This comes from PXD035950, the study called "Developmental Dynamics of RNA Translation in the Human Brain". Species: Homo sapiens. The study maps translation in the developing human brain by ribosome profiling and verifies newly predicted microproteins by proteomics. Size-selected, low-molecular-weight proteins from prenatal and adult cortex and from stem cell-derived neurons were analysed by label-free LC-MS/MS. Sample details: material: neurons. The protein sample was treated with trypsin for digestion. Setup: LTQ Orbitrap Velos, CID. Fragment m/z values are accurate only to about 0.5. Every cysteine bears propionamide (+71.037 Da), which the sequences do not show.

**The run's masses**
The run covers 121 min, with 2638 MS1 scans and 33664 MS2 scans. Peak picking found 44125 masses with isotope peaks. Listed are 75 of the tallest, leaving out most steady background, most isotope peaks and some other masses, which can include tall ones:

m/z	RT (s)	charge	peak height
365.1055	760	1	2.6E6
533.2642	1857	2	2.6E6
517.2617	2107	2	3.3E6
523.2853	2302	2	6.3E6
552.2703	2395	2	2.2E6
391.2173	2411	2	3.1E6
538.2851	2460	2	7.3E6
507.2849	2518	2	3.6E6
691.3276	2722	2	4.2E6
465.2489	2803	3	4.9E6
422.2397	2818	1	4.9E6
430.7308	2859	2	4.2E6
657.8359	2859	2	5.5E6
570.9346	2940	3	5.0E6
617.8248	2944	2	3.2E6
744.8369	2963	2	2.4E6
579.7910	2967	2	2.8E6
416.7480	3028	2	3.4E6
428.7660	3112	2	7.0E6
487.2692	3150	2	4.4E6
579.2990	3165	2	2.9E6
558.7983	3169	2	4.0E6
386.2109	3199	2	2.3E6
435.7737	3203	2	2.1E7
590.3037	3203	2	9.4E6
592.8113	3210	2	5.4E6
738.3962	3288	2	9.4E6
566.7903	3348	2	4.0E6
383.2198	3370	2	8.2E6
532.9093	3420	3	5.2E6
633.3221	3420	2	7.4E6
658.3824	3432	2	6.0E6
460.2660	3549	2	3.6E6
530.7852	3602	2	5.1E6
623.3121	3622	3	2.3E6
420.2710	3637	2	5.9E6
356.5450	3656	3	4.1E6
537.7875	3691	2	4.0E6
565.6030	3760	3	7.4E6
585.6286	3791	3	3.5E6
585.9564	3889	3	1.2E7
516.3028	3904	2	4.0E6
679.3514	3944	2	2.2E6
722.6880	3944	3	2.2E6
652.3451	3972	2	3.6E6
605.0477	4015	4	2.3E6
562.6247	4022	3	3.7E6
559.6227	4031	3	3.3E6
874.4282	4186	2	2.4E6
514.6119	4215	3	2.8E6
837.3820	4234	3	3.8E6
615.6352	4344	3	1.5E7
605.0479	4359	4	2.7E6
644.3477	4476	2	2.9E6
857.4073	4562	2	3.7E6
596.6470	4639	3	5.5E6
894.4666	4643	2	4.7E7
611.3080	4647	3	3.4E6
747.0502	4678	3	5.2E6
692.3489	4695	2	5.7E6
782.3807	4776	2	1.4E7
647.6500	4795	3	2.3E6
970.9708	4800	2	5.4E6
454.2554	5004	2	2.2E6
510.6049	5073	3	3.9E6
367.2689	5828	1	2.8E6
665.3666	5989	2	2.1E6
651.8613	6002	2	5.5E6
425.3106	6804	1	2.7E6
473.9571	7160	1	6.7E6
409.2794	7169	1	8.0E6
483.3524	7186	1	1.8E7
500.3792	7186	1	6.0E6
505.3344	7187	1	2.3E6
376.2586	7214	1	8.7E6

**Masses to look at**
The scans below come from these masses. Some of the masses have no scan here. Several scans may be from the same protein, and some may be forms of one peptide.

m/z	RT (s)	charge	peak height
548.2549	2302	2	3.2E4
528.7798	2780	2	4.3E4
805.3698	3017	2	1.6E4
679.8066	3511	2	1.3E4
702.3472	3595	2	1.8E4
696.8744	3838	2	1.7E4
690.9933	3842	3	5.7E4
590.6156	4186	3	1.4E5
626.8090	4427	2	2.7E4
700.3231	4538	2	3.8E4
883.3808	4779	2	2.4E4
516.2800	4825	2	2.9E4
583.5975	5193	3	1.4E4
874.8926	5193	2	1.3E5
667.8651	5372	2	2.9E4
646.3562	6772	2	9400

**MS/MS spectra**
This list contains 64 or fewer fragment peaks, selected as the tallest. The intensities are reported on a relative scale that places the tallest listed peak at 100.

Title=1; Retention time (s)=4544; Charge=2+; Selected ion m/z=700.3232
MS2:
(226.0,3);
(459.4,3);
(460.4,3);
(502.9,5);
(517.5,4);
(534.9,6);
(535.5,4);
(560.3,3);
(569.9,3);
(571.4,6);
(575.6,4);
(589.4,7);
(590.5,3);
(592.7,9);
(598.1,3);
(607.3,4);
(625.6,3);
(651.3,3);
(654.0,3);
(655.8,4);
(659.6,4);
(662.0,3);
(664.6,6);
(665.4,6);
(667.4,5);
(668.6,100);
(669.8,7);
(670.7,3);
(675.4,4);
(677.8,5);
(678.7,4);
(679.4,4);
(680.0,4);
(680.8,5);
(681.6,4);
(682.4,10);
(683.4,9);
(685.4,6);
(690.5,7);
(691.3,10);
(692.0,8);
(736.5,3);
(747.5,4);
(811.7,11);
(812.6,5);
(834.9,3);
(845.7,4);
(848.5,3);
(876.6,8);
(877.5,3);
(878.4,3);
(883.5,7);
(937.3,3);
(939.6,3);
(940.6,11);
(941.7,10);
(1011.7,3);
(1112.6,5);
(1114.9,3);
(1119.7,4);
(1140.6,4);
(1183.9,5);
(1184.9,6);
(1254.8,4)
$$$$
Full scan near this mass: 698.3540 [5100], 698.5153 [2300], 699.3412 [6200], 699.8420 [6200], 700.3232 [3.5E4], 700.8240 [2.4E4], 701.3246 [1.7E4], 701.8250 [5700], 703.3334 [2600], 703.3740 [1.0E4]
Top hit: [Acetyl]-CDKEFM[Oxidation]WALK, probability 99%
From: Myotrophin (MTPN, P58546)
What each peak is: 460.4 (b3) | 517.5 (y4) | 571.4 (b4-H2O) | 589.4 (b4) | 590.5 (b4 iso1) | 592.7 (y9(2+)) | 664.6 (y5) | 691.3 (parent-H2O(2+)) | 736.5 (b5) | 811.7 (y6) | 812.6 (y6 iso1) | 883.5 (b6) | 940.6 (y7) | 1140.6 (b8) | 1183.9 (y9)

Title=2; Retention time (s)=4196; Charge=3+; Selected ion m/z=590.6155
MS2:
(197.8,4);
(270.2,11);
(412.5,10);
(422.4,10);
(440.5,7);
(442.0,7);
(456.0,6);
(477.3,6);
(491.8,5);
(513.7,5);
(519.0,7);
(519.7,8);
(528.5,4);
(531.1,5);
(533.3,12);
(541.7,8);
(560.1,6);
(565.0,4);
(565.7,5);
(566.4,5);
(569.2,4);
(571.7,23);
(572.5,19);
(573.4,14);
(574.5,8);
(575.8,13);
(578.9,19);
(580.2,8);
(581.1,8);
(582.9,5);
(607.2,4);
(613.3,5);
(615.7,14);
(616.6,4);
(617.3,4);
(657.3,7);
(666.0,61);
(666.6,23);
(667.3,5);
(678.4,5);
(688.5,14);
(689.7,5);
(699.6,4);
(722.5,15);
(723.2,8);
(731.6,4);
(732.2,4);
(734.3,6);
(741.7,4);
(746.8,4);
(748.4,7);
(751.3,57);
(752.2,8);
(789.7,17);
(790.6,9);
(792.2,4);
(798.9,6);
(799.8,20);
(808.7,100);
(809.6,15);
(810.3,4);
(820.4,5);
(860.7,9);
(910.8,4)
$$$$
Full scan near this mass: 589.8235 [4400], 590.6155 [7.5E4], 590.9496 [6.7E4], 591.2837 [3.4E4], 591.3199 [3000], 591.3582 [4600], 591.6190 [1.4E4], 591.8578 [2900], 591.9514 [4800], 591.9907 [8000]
Top hit: GPDGLTAFEATDNQAIK + a sodium ion in place of a proton (+21.982 Da) (site open), probability 90%
From: Myotrophin (MTPN, P58546)
What each peak is: 270.2 (b3) | 412.5 (a5) | 440.5 (b5) | 541.7 (b11(2+) or b6) | 580.2 (y10(2+)) | 615.7 (y11(2+)) | 666.0 (y12(2+)) | 688.5 (y6) | 722.5 (y13(2+)) | 751.3 (y14(2+)) | 789.7 (y7) | 790.6 (y7 iso1) | 799.8 (y15-H2O(2+)) | 808.7 (y15(2+)) | 860.7 (y8)

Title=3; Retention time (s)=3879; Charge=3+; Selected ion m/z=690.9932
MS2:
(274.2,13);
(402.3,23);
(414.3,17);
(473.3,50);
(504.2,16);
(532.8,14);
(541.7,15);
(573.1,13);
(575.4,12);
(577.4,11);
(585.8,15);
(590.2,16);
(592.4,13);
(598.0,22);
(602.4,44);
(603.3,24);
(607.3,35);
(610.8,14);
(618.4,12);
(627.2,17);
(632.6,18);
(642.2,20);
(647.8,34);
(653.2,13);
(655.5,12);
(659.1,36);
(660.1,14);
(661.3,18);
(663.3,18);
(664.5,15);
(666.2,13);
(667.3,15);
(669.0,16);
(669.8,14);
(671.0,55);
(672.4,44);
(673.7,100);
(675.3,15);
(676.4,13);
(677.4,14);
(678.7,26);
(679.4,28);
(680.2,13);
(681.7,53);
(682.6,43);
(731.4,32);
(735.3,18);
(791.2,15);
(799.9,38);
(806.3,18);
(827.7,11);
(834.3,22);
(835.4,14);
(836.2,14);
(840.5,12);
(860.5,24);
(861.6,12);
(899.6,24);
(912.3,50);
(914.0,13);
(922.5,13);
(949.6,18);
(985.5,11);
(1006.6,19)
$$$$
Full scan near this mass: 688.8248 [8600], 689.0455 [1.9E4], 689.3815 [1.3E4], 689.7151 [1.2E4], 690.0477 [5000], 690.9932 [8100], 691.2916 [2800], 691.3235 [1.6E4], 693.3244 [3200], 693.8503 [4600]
Top hit: TFN[Deamidated]IKNDFTEEEEAQVR, probability 50% or TFNIKN[Deamidated]DFTEEEEAQVR, probability 45%
Too few site-determining ions to place the modification firmly.
From: S-phase kinase-associated protein 1 (SKP1, P63208)
What each peak is, taking the likeliest candidate: 274.2 (y2) | 402.3 (y3) | 473.3 (y4) | 541.7 (b9(2+)) | 577.4 (a5) | 602.4 (y5) | 671.0 (b11(2+)) | 731.4 (y6) | 735.3 (b12(2+)) | 799.9 (b13(2+)) | 860.5 (y7) | 861.6 (y7 iso1) | 899.6 (b15(2+)) | 912.3 (y15(2+)) | 985.5 (y16(2+))

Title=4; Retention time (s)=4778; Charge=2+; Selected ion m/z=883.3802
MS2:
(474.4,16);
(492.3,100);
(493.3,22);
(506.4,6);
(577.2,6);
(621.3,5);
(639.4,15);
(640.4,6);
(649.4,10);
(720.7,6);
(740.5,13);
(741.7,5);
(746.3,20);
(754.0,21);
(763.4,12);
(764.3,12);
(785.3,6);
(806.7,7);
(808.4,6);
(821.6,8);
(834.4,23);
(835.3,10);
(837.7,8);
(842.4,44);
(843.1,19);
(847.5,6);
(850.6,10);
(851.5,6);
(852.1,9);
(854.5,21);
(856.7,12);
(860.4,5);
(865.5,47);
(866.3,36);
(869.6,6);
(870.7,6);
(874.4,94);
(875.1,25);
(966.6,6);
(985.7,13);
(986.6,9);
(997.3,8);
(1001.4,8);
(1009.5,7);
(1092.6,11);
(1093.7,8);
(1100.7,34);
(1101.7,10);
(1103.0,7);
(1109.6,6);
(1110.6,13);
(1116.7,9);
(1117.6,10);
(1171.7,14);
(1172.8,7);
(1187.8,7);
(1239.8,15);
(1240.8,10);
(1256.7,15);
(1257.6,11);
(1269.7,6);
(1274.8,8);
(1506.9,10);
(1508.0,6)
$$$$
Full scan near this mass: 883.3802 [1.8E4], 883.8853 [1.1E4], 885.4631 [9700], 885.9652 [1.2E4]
Top hit: QMFGN[Deamidated]ADM[Oxidation]NTFPTFK, probability 45% or QMFGNADM[Oxidation]N[Deamidated]TFPTFK, probability 20%
Too few site-determining ions to place the modification firmly.
From: ATP synthase peripheral stalk subunit F6, mitochondrial (ATP5PF, P18859), if the peptide is right
What each peak is, taking the likeliest candidate: 492.3 (y4) | 493.3 (y4 iso1) | 621.3 (y5-H2O) | 639.4 (y5) | 640.4 (y5 iso1) | 740.5 (y6) | 754.0 (y13(2+)) | 854.5 (y7) | 874.4 (parent-H2O(2+)) | 1001.4 (y8) | 1009.5 (b9-NH3) | 1109.6 (b10-H2O) | 1110.6 (b10-NH3) | 1116.7 (y9)

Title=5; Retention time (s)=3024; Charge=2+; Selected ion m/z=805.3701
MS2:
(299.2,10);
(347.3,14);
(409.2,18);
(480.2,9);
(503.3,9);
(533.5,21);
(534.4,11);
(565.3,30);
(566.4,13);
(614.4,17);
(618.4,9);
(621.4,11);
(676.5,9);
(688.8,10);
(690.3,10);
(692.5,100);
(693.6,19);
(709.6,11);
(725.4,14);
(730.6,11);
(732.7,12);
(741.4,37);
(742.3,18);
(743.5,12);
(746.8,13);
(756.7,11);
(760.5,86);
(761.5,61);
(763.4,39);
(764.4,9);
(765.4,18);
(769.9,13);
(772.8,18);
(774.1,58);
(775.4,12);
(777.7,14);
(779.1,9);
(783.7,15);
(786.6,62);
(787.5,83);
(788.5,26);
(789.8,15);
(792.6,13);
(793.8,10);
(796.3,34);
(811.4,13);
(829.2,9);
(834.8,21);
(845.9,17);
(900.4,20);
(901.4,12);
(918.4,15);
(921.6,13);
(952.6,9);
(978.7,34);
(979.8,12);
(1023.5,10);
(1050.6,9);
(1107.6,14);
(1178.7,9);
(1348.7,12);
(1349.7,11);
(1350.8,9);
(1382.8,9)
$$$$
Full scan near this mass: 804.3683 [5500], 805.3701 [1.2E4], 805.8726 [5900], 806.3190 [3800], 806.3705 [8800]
Top hit: ECEQAGSAAPSVFSR, probability 99%
From: Musculoskeletal embryonic nuclear protein 1 (MUSTN1, Q8IVN3)
What each peak is: 614.4 (b5-H2O) | 692.5 (y6) | 693.6 (y6 iso1) | 763.4 (y7) | 764.4 (y7 iso1) | 796.3 (parent-H2O(2+)) | 834.8 (y8) | 900.4 (b9-H2O) | 918.4 (b9) | 921.6 (y9) | 978.7 (y10) | 979.8 (y10 iso1) | 1348.7 (b13) | 1349.7 (b13 iso1)

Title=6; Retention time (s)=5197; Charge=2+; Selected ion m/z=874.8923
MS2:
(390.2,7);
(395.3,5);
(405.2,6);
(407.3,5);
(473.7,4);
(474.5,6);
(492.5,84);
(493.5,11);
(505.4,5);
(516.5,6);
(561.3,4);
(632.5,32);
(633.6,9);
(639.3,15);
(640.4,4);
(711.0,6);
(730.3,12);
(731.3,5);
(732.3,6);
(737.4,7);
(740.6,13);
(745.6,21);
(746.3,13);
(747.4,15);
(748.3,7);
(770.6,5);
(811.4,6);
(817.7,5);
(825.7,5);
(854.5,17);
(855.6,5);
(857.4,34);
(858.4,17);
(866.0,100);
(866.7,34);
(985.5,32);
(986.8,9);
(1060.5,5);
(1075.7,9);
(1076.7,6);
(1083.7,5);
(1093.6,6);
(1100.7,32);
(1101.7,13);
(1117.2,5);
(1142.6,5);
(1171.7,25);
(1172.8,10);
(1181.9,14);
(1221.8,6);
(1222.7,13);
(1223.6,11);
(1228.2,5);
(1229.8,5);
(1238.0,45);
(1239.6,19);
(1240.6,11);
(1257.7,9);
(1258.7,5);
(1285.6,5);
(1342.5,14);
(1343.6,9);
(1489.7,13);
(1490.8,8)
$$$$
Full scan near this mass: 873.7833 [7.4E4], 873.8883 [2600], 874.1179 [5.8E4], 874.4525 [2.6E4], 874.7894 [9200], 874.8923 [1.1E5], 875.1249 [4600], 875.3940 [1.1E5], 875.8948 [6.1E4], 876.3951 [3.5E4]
Top hit: QMFGNADMNTFPTFK, probability 99%
From: ATP synthase peripheral stalk subunit F6, mitochondrial (ATP5PF, P18859)
What each peak is: 390.2 (b3-NH3) | 395.3 (y3) | 407.3 (b3) | 474.5 (y4-H2O) | 492.5 (y4) | 493.5 (y4 iso1) | 561.3 (b5-NH3) | 632.5 (b6-NH3) | 633.6 (b6-NH3 iso1) | 639.3 (y5) | 640.4 (y5 iso1) | 740.6 (y6) | 745.6 (y13(2+)) | 746.3 (b7-H2O) | 747.4 (b7-NH3) | 748.3 (b7-NH3 iso1) | 854.5 (y7) | 855.6 (y7 iso1) | 866.0 (parent-H2O(2+)) | 985.5 (y8) | 1093.6 (b10-NH3) | 1100.7 (y9) | 1101.7 (y9 iso1) | 1171.7 (y10) | 1172.8 (y10 iso1) | 1239.6 (b11-H2O) | 1257.7 (b11) | 1258.7 (b11 iso1) | 1285.6 (y11) | 1342.5 (y12) | 1343.6 (y12 iso1) | 1489.7 (y13) | 1490.8 (y13 iso1)

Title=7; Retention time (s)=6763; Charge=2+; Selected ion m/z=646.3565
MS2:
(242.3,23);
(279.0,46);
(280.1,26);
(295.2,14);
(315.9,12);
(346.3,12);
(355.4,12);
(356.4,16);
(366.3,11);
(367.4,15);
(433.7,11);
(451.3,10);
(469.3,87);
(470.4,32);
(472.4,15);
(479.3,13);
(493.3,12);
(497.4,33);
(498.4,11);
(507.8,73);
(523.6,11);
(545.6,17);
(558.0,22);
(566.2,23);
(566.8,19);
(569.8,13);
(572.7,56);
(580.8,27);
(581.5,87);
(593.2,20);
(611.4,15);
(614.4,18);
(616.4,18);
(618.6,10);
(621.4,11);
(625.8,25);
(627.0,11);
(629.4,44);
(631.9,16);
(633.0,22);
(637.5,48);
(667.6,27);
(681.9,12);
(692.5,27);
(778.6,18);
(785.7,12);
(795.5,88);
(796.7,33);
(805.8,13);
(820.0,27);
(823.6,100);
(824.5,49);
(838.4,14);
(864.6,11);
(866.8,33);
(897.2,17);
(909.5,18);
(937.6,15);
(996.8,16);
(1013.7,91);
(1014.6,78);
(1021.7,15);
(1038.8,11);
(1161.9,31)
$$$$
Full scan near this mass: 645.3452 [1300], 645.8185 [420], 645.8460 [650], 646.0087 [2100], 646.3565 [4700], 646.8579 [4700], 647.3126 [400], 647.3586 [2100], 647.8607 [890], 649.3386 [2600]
Top hit: LQLNPTQAFFL, probability 99%
From: Microtubule-associated protein 1 light chain 3 alpha (MAP1LC3A, Q9H492)
What each peak is: 242.3 (b2) | 279.0 (y2) | 355.4 (b3) | 451.3 (b4-H2O) | 469.3 (b4) | 470.4 (b4 iso1) | 479.3 (y4-H2O) | 497.4 (y4) | 498.4 (y4 iso1) | 637.5 (parent-H2O(2+)) | 667.6 (b6) | 795.5 (b7) | 823.6 (y7) | 824.5 (y7 iso1) | 866.8 (b8) | 937.6 (y8) | 1013.7 (b9)

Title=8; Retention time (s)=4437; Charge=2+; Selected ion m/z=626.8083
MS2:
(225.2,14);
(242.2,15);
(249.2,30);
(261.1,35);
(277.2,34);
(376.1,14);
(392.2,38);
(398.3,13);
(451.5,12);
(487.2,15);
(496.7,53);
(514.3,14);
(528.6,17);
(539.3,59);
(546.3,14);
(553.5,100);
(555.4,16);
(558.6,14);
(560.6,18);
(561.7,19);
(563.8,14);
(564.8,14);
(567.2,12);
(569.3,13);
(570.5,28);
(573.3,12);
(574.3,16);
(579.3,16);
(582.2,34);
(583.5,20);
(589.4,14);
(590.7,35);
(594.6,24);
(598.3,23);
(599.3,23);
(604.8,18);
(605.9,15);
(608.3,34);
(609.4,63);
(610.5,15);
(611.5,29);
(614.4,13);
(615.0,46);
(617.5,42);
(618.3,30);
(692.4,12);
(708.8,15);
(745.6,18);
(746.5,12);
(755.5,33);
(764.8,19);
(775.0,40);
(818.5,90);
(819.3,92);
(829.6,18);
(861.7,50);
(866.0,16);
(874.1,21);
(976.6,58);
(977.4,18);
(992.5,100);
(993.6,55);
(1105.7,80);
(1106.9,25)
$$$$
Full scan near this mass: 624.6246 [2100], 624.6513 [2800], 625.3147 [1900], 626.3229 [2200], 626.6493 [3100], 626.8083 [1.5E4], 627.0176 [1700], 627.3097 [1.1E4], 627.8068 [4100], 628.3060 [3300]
Top hit: FEDPKFEVIE, probability 98%
From: ATP synthase peripheral stalk subunit F6, mitochondrial (ATP5PF, P18859)
What each peak is: 249.2 (a2) | 277.2 (b2) | 392.2 (b3) | 553.5 (y9(2+) or b9(2+)) | 589.4 (a5) | 599.3 (b5-H2O) | 618.3 (parent-H2O(2+)) | 861.7 (y7) | 976.6 (y8) | 977.4 (y8 iso1) | 992.5 (b8) | 993.6 (b8 iso1) | 1105.7 (y9) | 1106.9 (y9 iso1)

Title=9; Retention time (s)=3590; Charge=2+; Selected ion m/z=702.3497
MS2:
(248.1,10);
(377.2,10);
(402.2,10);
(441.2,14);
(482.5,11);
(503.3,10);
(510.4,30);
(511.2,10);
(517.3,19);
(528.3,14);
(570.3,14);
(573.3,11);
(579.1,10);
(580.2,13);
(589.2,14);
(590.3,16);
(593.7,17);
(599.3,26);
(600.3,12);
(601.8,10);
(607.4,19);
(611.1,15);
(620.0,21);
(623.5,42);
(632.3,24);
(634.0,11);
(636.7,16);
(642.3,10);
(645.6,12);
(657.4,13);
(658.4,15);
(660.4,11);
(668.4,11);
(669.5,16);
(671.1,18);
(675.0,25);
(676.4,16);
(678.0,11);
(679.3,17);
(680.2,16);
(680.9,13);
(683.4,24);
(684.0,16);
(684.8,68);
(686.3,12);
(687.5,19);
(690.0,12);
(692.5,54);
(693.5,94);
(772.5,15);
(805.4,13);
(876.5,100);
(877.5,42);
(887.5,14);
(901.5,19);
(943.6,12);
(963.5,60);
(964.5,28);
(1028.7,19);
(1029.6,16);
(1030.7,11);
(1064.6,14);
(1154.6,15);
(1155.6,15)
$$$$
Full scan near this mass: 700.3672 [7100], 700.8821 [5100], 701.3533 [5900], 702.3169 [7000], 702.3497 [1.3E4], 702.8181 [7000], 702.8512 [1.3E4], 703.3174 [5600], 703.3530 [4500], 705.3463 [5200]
Top hit: LGAAQSPFN[Deamidated]DLNR, probability 98%
From: Protein FAM241B (FAM241B, Q96D05)
What each peak is: 402.2 (y3) | 441.2 (b5) | 482.5 (y8(2+)) | 510.4 (b6-H2O) | 511.2 (b6-H2O iso1) | 517.3 (y4) | 528.3 (b6) | 607.4 (b7-H2O) | 632.3 (y5) | 693.5 (parent-H2O(2+)) | 772.5 (b8) | 876.5 (y7) | 877.5 (y7 iso1) | 887.5 (b9) | 963.5 (y8) | 964.5 (y8 iso1)

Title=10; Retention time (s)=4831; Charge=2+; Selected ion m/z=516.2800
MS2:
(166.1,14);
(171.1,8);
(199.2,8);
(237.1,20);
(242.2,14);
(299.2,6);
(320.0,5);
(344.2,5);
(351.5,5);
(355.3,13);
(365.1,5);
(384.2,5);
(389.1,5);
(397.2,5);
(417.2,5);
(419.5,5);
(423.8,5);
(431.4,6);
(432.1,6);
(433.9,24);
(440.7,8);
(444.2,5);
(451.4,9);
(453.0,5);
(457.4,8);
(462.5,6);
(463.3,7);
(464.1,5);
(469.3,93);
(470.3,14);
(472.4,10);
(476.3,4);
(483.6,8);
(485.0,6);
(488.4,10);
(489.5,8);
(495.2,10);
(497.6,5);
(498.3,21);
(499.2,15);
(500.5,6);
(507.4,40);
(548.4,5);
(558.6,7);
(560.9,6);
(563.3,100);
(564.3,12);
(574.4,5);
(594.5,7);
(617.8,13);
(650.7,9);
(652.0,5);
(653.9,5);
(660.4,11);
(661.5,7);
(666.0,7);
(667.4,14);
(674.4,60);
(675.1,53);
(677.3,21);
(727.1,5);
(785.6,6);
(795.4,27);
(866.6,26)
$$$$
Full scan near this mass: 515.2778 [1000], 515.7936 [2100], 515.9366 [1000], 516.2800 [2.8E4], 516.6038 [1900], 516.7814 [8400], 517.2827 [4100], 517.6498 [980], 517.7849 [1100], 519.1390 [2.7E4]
Compared with scan 7, the neutral mass is about 260.15 Da lighter. Recurring here: that scan's b2, b3, b4, b6, b7 and b8. Moved by the same mass: that scan's y4 to 237.1 (y2 here), y7 to 563.3 (y5 here), y8 to 677.3 (y6 here).
Top hit: LQLNPTQAF, probability 99%
From: Microtubule-associated protein 1 light chain 3 alpha (MAP1LC3A, Q9H492)
What each peak is: 166.1 (y1) | 237.1 (y2) | 242.2 (b2) | 355.3 (b3) | 365.1 (y3) | 451.4 (b4-H2O) | 469.3 (b4) | 470.3 (b4 iso1) | 507.4 (parent-H2O(2+)) | 563.3 (y5) | 564.3 (y5 iso1) | 660.4 (y6-NH3) | 667.4 (b6) | 677.3 (y6) | 795.4 (b7) | 866.6 (b8)

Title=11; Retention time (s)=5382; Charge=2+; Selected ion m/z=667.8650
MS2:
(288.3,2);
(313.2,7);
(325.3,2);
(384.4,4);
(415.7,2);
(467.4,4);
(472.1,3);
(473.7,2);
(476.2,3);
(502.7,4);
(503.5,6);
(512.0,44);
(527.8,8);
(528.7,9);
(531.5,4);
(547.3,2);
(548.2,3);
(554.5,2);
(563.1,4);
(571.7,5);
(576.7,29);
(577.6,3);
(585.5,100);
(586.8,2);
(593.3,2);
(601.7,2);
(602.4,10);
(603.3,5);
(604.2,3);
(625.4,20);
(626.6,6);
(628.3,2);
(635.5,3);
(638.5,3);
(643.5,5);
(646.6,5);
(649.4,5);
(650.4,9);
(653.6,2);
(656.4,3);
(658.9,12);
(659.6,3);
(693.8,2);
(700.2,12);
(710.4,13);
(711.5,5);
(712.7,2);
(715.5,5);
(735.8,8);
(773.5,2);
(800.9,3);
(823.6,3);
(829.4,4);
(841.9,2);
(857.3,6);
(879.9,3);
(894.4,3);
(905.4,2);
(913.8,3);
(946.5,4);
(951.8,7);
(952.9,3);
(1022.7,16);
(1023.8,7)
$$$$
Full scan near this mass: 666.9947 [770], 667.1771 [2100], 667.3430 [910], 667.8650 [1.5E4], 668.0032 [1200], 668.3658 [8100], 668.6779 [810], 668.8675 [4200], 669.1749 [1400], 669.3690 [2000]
Top hit: RLQLNPTQAFF, probability 90%
From: Microtubule-associated protein 1 light chain 3 alpha (MAP1LC3A, Q9H492)
What each peak is: 313.2 (y2) | 384.4 (y3) | 512.0 (b9(2+)) | 585.5 (b10(2+)) | 625.4 (b5) | 626.6 (b5 iso1) | 658.9 (parent-H2O(2+)) | 710.4 (y6) | 711.5 (y6 iso1) | 823.6 (b7) | 1022.7 (b9) | 1023.8 (b9 iso1)

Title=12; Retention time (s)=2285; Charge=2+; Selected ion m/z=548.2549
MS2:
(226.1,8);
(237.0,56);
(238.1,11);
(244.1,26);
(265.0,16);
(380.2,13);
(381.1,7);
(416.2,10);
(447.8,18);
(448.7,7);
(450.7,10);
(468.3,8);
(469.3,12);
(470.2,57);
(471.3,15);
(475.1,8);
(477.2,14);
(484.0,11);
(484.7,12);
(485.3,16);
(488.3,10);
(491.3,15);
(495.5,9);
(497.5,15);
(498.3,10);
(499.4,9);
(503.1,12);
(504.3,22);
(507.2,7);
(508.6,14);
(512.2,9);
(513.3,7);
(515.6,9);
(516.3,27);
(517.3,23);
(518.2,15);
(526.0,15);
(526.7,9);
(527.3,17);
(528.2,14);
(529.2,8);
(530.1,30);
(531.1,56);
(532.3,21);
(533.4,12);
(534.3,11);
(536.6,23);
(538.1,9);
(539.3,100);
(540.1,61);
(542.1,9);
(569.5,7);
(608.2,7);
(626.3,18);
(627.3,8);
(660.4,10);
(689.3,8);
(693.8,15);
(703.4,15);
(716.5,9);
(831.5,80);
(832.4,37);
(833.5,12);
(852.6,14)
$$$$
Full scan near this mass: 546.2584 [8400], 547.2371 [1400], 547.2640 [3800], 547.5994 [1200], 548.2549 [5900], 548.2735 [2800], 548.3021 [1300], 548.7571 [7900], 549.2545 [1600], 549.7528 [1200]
Top hit: TYDM[Oxidation]VPEPK, probability 99%
From: Cytochrome c oxidase subunit 5A, mitochondrial (COX5A, P20674)
What each peak is: 226.1 (y2-H2O) | 237.0 (a2) | 244.1 (y2) | 265.0 (b2) | 380.2 (b3) | 470.2 (y4) | 471.3 (y4 iso1) | 527.3 (b4) | 539.3 (parent-H2O(2+)) | 569.5 (y5) | 608.2 (b5-H2O) | 626.3 (b5) | 627.3 (b5 iso1) | 716.5 (y6) | 831.5 (y7) | 832.4 (y7 iso1)

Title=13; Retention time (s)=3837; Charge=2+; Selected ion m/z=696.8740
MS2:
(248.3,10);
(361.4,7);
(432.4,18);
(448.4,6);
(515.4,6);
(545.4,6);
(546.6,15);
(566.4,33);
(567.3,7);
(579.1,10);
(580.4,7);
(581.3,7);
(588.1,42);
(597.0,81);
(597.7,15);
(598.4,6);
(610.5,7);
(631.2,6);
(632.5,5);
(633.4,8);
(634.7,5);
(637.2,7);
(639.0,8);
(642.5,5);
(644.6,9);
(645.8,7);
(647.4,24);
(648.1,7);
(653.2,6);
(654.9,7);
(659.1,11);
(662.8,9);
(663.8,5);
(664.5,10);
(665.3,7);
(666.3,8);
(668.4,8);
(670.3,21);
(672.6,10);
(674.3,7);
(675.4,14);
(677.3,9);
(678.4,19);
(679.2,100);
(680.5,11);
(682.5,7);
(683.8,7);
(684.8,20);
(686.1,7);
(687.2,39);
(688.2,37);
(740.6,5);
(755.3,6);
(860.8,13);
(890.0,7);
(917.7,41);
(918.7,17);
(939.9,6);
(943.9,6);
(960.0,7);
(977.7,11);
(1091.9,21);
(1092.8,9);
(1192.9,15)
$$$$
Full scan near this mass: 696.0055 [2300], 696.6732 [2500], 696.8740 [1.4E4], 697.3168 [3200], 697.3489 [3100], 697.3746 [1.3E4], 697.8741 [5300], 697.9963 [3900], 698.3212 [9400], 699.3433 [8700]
Top hit: VTTCGTDVIALTK, probability 99%
From: BLOC-1-related complex subunit 7 (BORCS7, Q96B45)
What each peak is: 248.3 (y2) | 361.4 (y3) | 432.4 (y4) | 448.4 (a4) | 515.4 (b5-H2O) | 545.4 (y5) | 546.6 (y10(2+)) | 588.1 (y11-H2O(2+)) | 597.0 (y11(2+)) | 634.7 (b6) | 644.6 (y6) | 647.4 (y12(2+)) | 860.8 (y8) | 917.7 (y9) | 918.7 (y9 iso1) | 1091.9 (y10) | 1092.8 (y10 iso1) | 1192.9 (y11)

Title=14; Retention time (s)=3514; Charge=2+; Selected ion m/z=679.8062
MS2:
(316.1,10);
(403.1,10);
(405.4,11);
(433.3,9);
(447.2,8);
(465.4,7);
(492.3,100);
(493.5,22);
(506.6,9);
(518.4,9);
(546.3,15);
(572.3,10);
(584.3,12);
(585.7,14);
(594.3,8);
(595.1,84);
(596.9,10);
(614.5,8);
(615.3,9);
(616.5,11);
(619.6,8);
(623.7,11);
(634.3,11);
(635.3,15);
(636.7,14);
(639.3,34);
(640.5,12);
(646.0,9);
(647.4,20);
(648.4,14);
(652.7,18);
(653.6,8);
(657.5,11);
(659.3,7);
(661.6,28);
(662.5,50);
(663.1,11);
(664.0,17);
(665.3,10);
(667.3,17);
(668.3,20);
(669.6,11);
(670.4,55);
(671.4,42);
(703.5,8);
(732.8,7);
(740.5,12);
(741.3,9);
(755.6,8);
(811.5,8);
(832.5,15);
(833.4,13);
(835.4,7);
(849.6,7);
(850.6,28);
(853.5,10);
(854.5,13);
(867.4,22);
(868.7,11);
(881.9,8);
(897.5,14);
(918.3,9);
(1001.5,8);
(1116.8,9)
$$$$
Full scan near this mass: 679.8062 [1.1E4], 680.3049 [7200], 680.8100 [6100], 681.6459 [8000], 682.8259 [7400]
Compared with scan 6, the neutral mass is about 390.17 Da lighter. Recurring here: scan 6's y4, y5, y6 and y7. Moved by the same mass: scan 6's b11 to 867.4 (b8 here).
Top hit: GNADM[Oxidation]NTFPTFK, probability 99%
From: ATP synthase peripheral stalk subunit F6, mitochondrial (ATP5PF, P18859)
What each peak is: 492.3 (y4) | 493.5 (y4 iso1) | 594.3 (y10(2+)) | 639.3 (y5) | 640.5 (y5 iso1) | 670.4 (parent-H2O(2+)) | 740.5 (y6) | 854.5 (y7) | 867.4 (b8) | 1001.5 (y8)

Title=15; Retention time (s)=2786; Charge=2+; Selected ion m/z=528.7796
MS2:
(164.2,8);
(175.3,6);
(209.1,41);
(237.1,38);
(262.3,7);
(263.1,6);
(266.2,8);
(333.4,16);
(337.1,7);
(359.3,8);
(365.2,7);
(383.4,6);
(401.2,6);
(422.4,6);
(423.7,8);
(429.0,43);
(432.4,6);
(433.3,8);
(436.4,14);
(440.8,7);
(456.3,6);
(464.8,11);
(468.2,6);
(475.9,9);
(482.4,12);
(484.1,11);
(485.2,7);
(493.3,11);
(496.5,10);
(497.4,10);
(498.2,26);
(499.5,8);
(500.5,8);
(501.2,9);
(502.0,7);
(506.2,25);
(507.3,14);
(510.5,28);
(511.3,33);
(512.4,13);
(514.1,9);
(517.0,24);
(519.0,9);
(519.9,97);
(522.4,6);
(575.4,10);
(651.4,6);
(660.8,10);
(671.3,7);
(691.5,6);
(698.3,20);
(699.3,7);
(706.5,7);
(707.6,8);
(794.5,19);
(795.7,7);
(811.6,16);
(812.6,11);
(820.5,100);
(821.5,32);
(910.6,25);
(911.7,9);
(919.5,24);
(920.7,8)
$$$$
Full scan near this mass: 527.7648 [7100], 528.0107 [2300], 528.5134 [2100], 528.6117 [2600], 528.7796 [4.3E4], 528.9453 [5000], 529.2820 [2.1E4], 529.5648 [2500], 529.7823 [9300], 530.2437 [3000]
Top hit: HVNMSELVK, probability 99%
From: Microtubule-associated protein 1 light chain 3 alpha (MAP1LC3A, Q9H492)
What each peak is: 209.1 (a2) | 237.1 (b2) | 333.4 (b3-H2O) | 359.3 (y3) | 482.4 (b4) | 519.9 (parent-H2O(2+)) | 575.4 (y5) | 698.3 (b6) | 699.3 (b6 iso1) | 706.5 (y6) | 794.5 (b7-NH3) | 811.6 (b7) | 812.6 (b7 iso1) | 820.5 (y7) | 821.5 (y7 iso1) | 910.6 (b8) | 911.7 (b8 iso1) | 919.5 (y8) | 920.7 (y8 iso1)

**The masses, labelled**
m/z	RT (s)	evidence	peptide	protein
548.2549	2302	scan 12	TYDM[Oxidation]VPEPK	COX5A
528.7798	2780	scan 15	HVNMSELVK	MAP1LC3A
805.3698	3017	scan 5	ECEQAGSAAPSVFSR	MUSTN1
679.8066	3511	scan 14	GNADM[Oxidation]NTFPTFK	ATP5PF
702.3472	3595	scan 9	LGAAQSPFN[Deamidated]DLNR	FAM241B
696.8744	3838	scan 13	VTTCGTDVIALTK	BORCS7
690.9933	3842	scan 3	TFN[Deamidated]IKNDFTEEEEAQVR (site uncertain)	SKP1
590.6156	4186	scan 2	GPDGLTAFEATDNQAIK + a sodium ion in place of a proton (+21.982 Da) (site open)	MTPN
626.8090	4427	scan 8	FEDPKFEVIE	ATP5PF
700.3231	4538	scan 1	[Acetyl]-CDKEFM[Oxidation]WALK	MTPN
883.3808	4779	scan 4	QMFGN[Deamidated]ADM[Oxidation]NTFPTFK (only a guess)	ATP5PF, if the peptide is right
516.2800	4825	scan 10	LQLNPTQAF	MAP1LC3A
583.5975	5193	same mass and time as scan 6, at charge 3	QMFGNADMNTFPTFK	ATP5PF
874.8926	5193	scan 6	QMFGNADMNTFPTFK	ATP5PF
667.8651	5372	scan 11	RLQLNPTQAFF	MAP1LC3A
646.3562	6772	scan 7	LQLNPTQAFFL	MAP1LC3A

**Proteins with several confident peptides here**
- Scans 1 and 2: 2 peptides of Myotrophin (MTPN, P58546). These scans cover residues 2-11 and 98-114 of its 118 residues.
- Scans 6, 8 and 14: 3 peptides of ATP synthase peripheral stalk subunit F6, mitochondrial (ATP5PF, P18859). These scans cover residues 80-104 of its 108 residues. Scan 4 may belong here too.
- Scans 7, 10, 11 and 15: 4 peptides of Microtubule-associated protein 1 light chain 3 alpha (MAP1LC3A, Q9H492). These scans cover residues 57-65 and 70-81 of its 121 residues.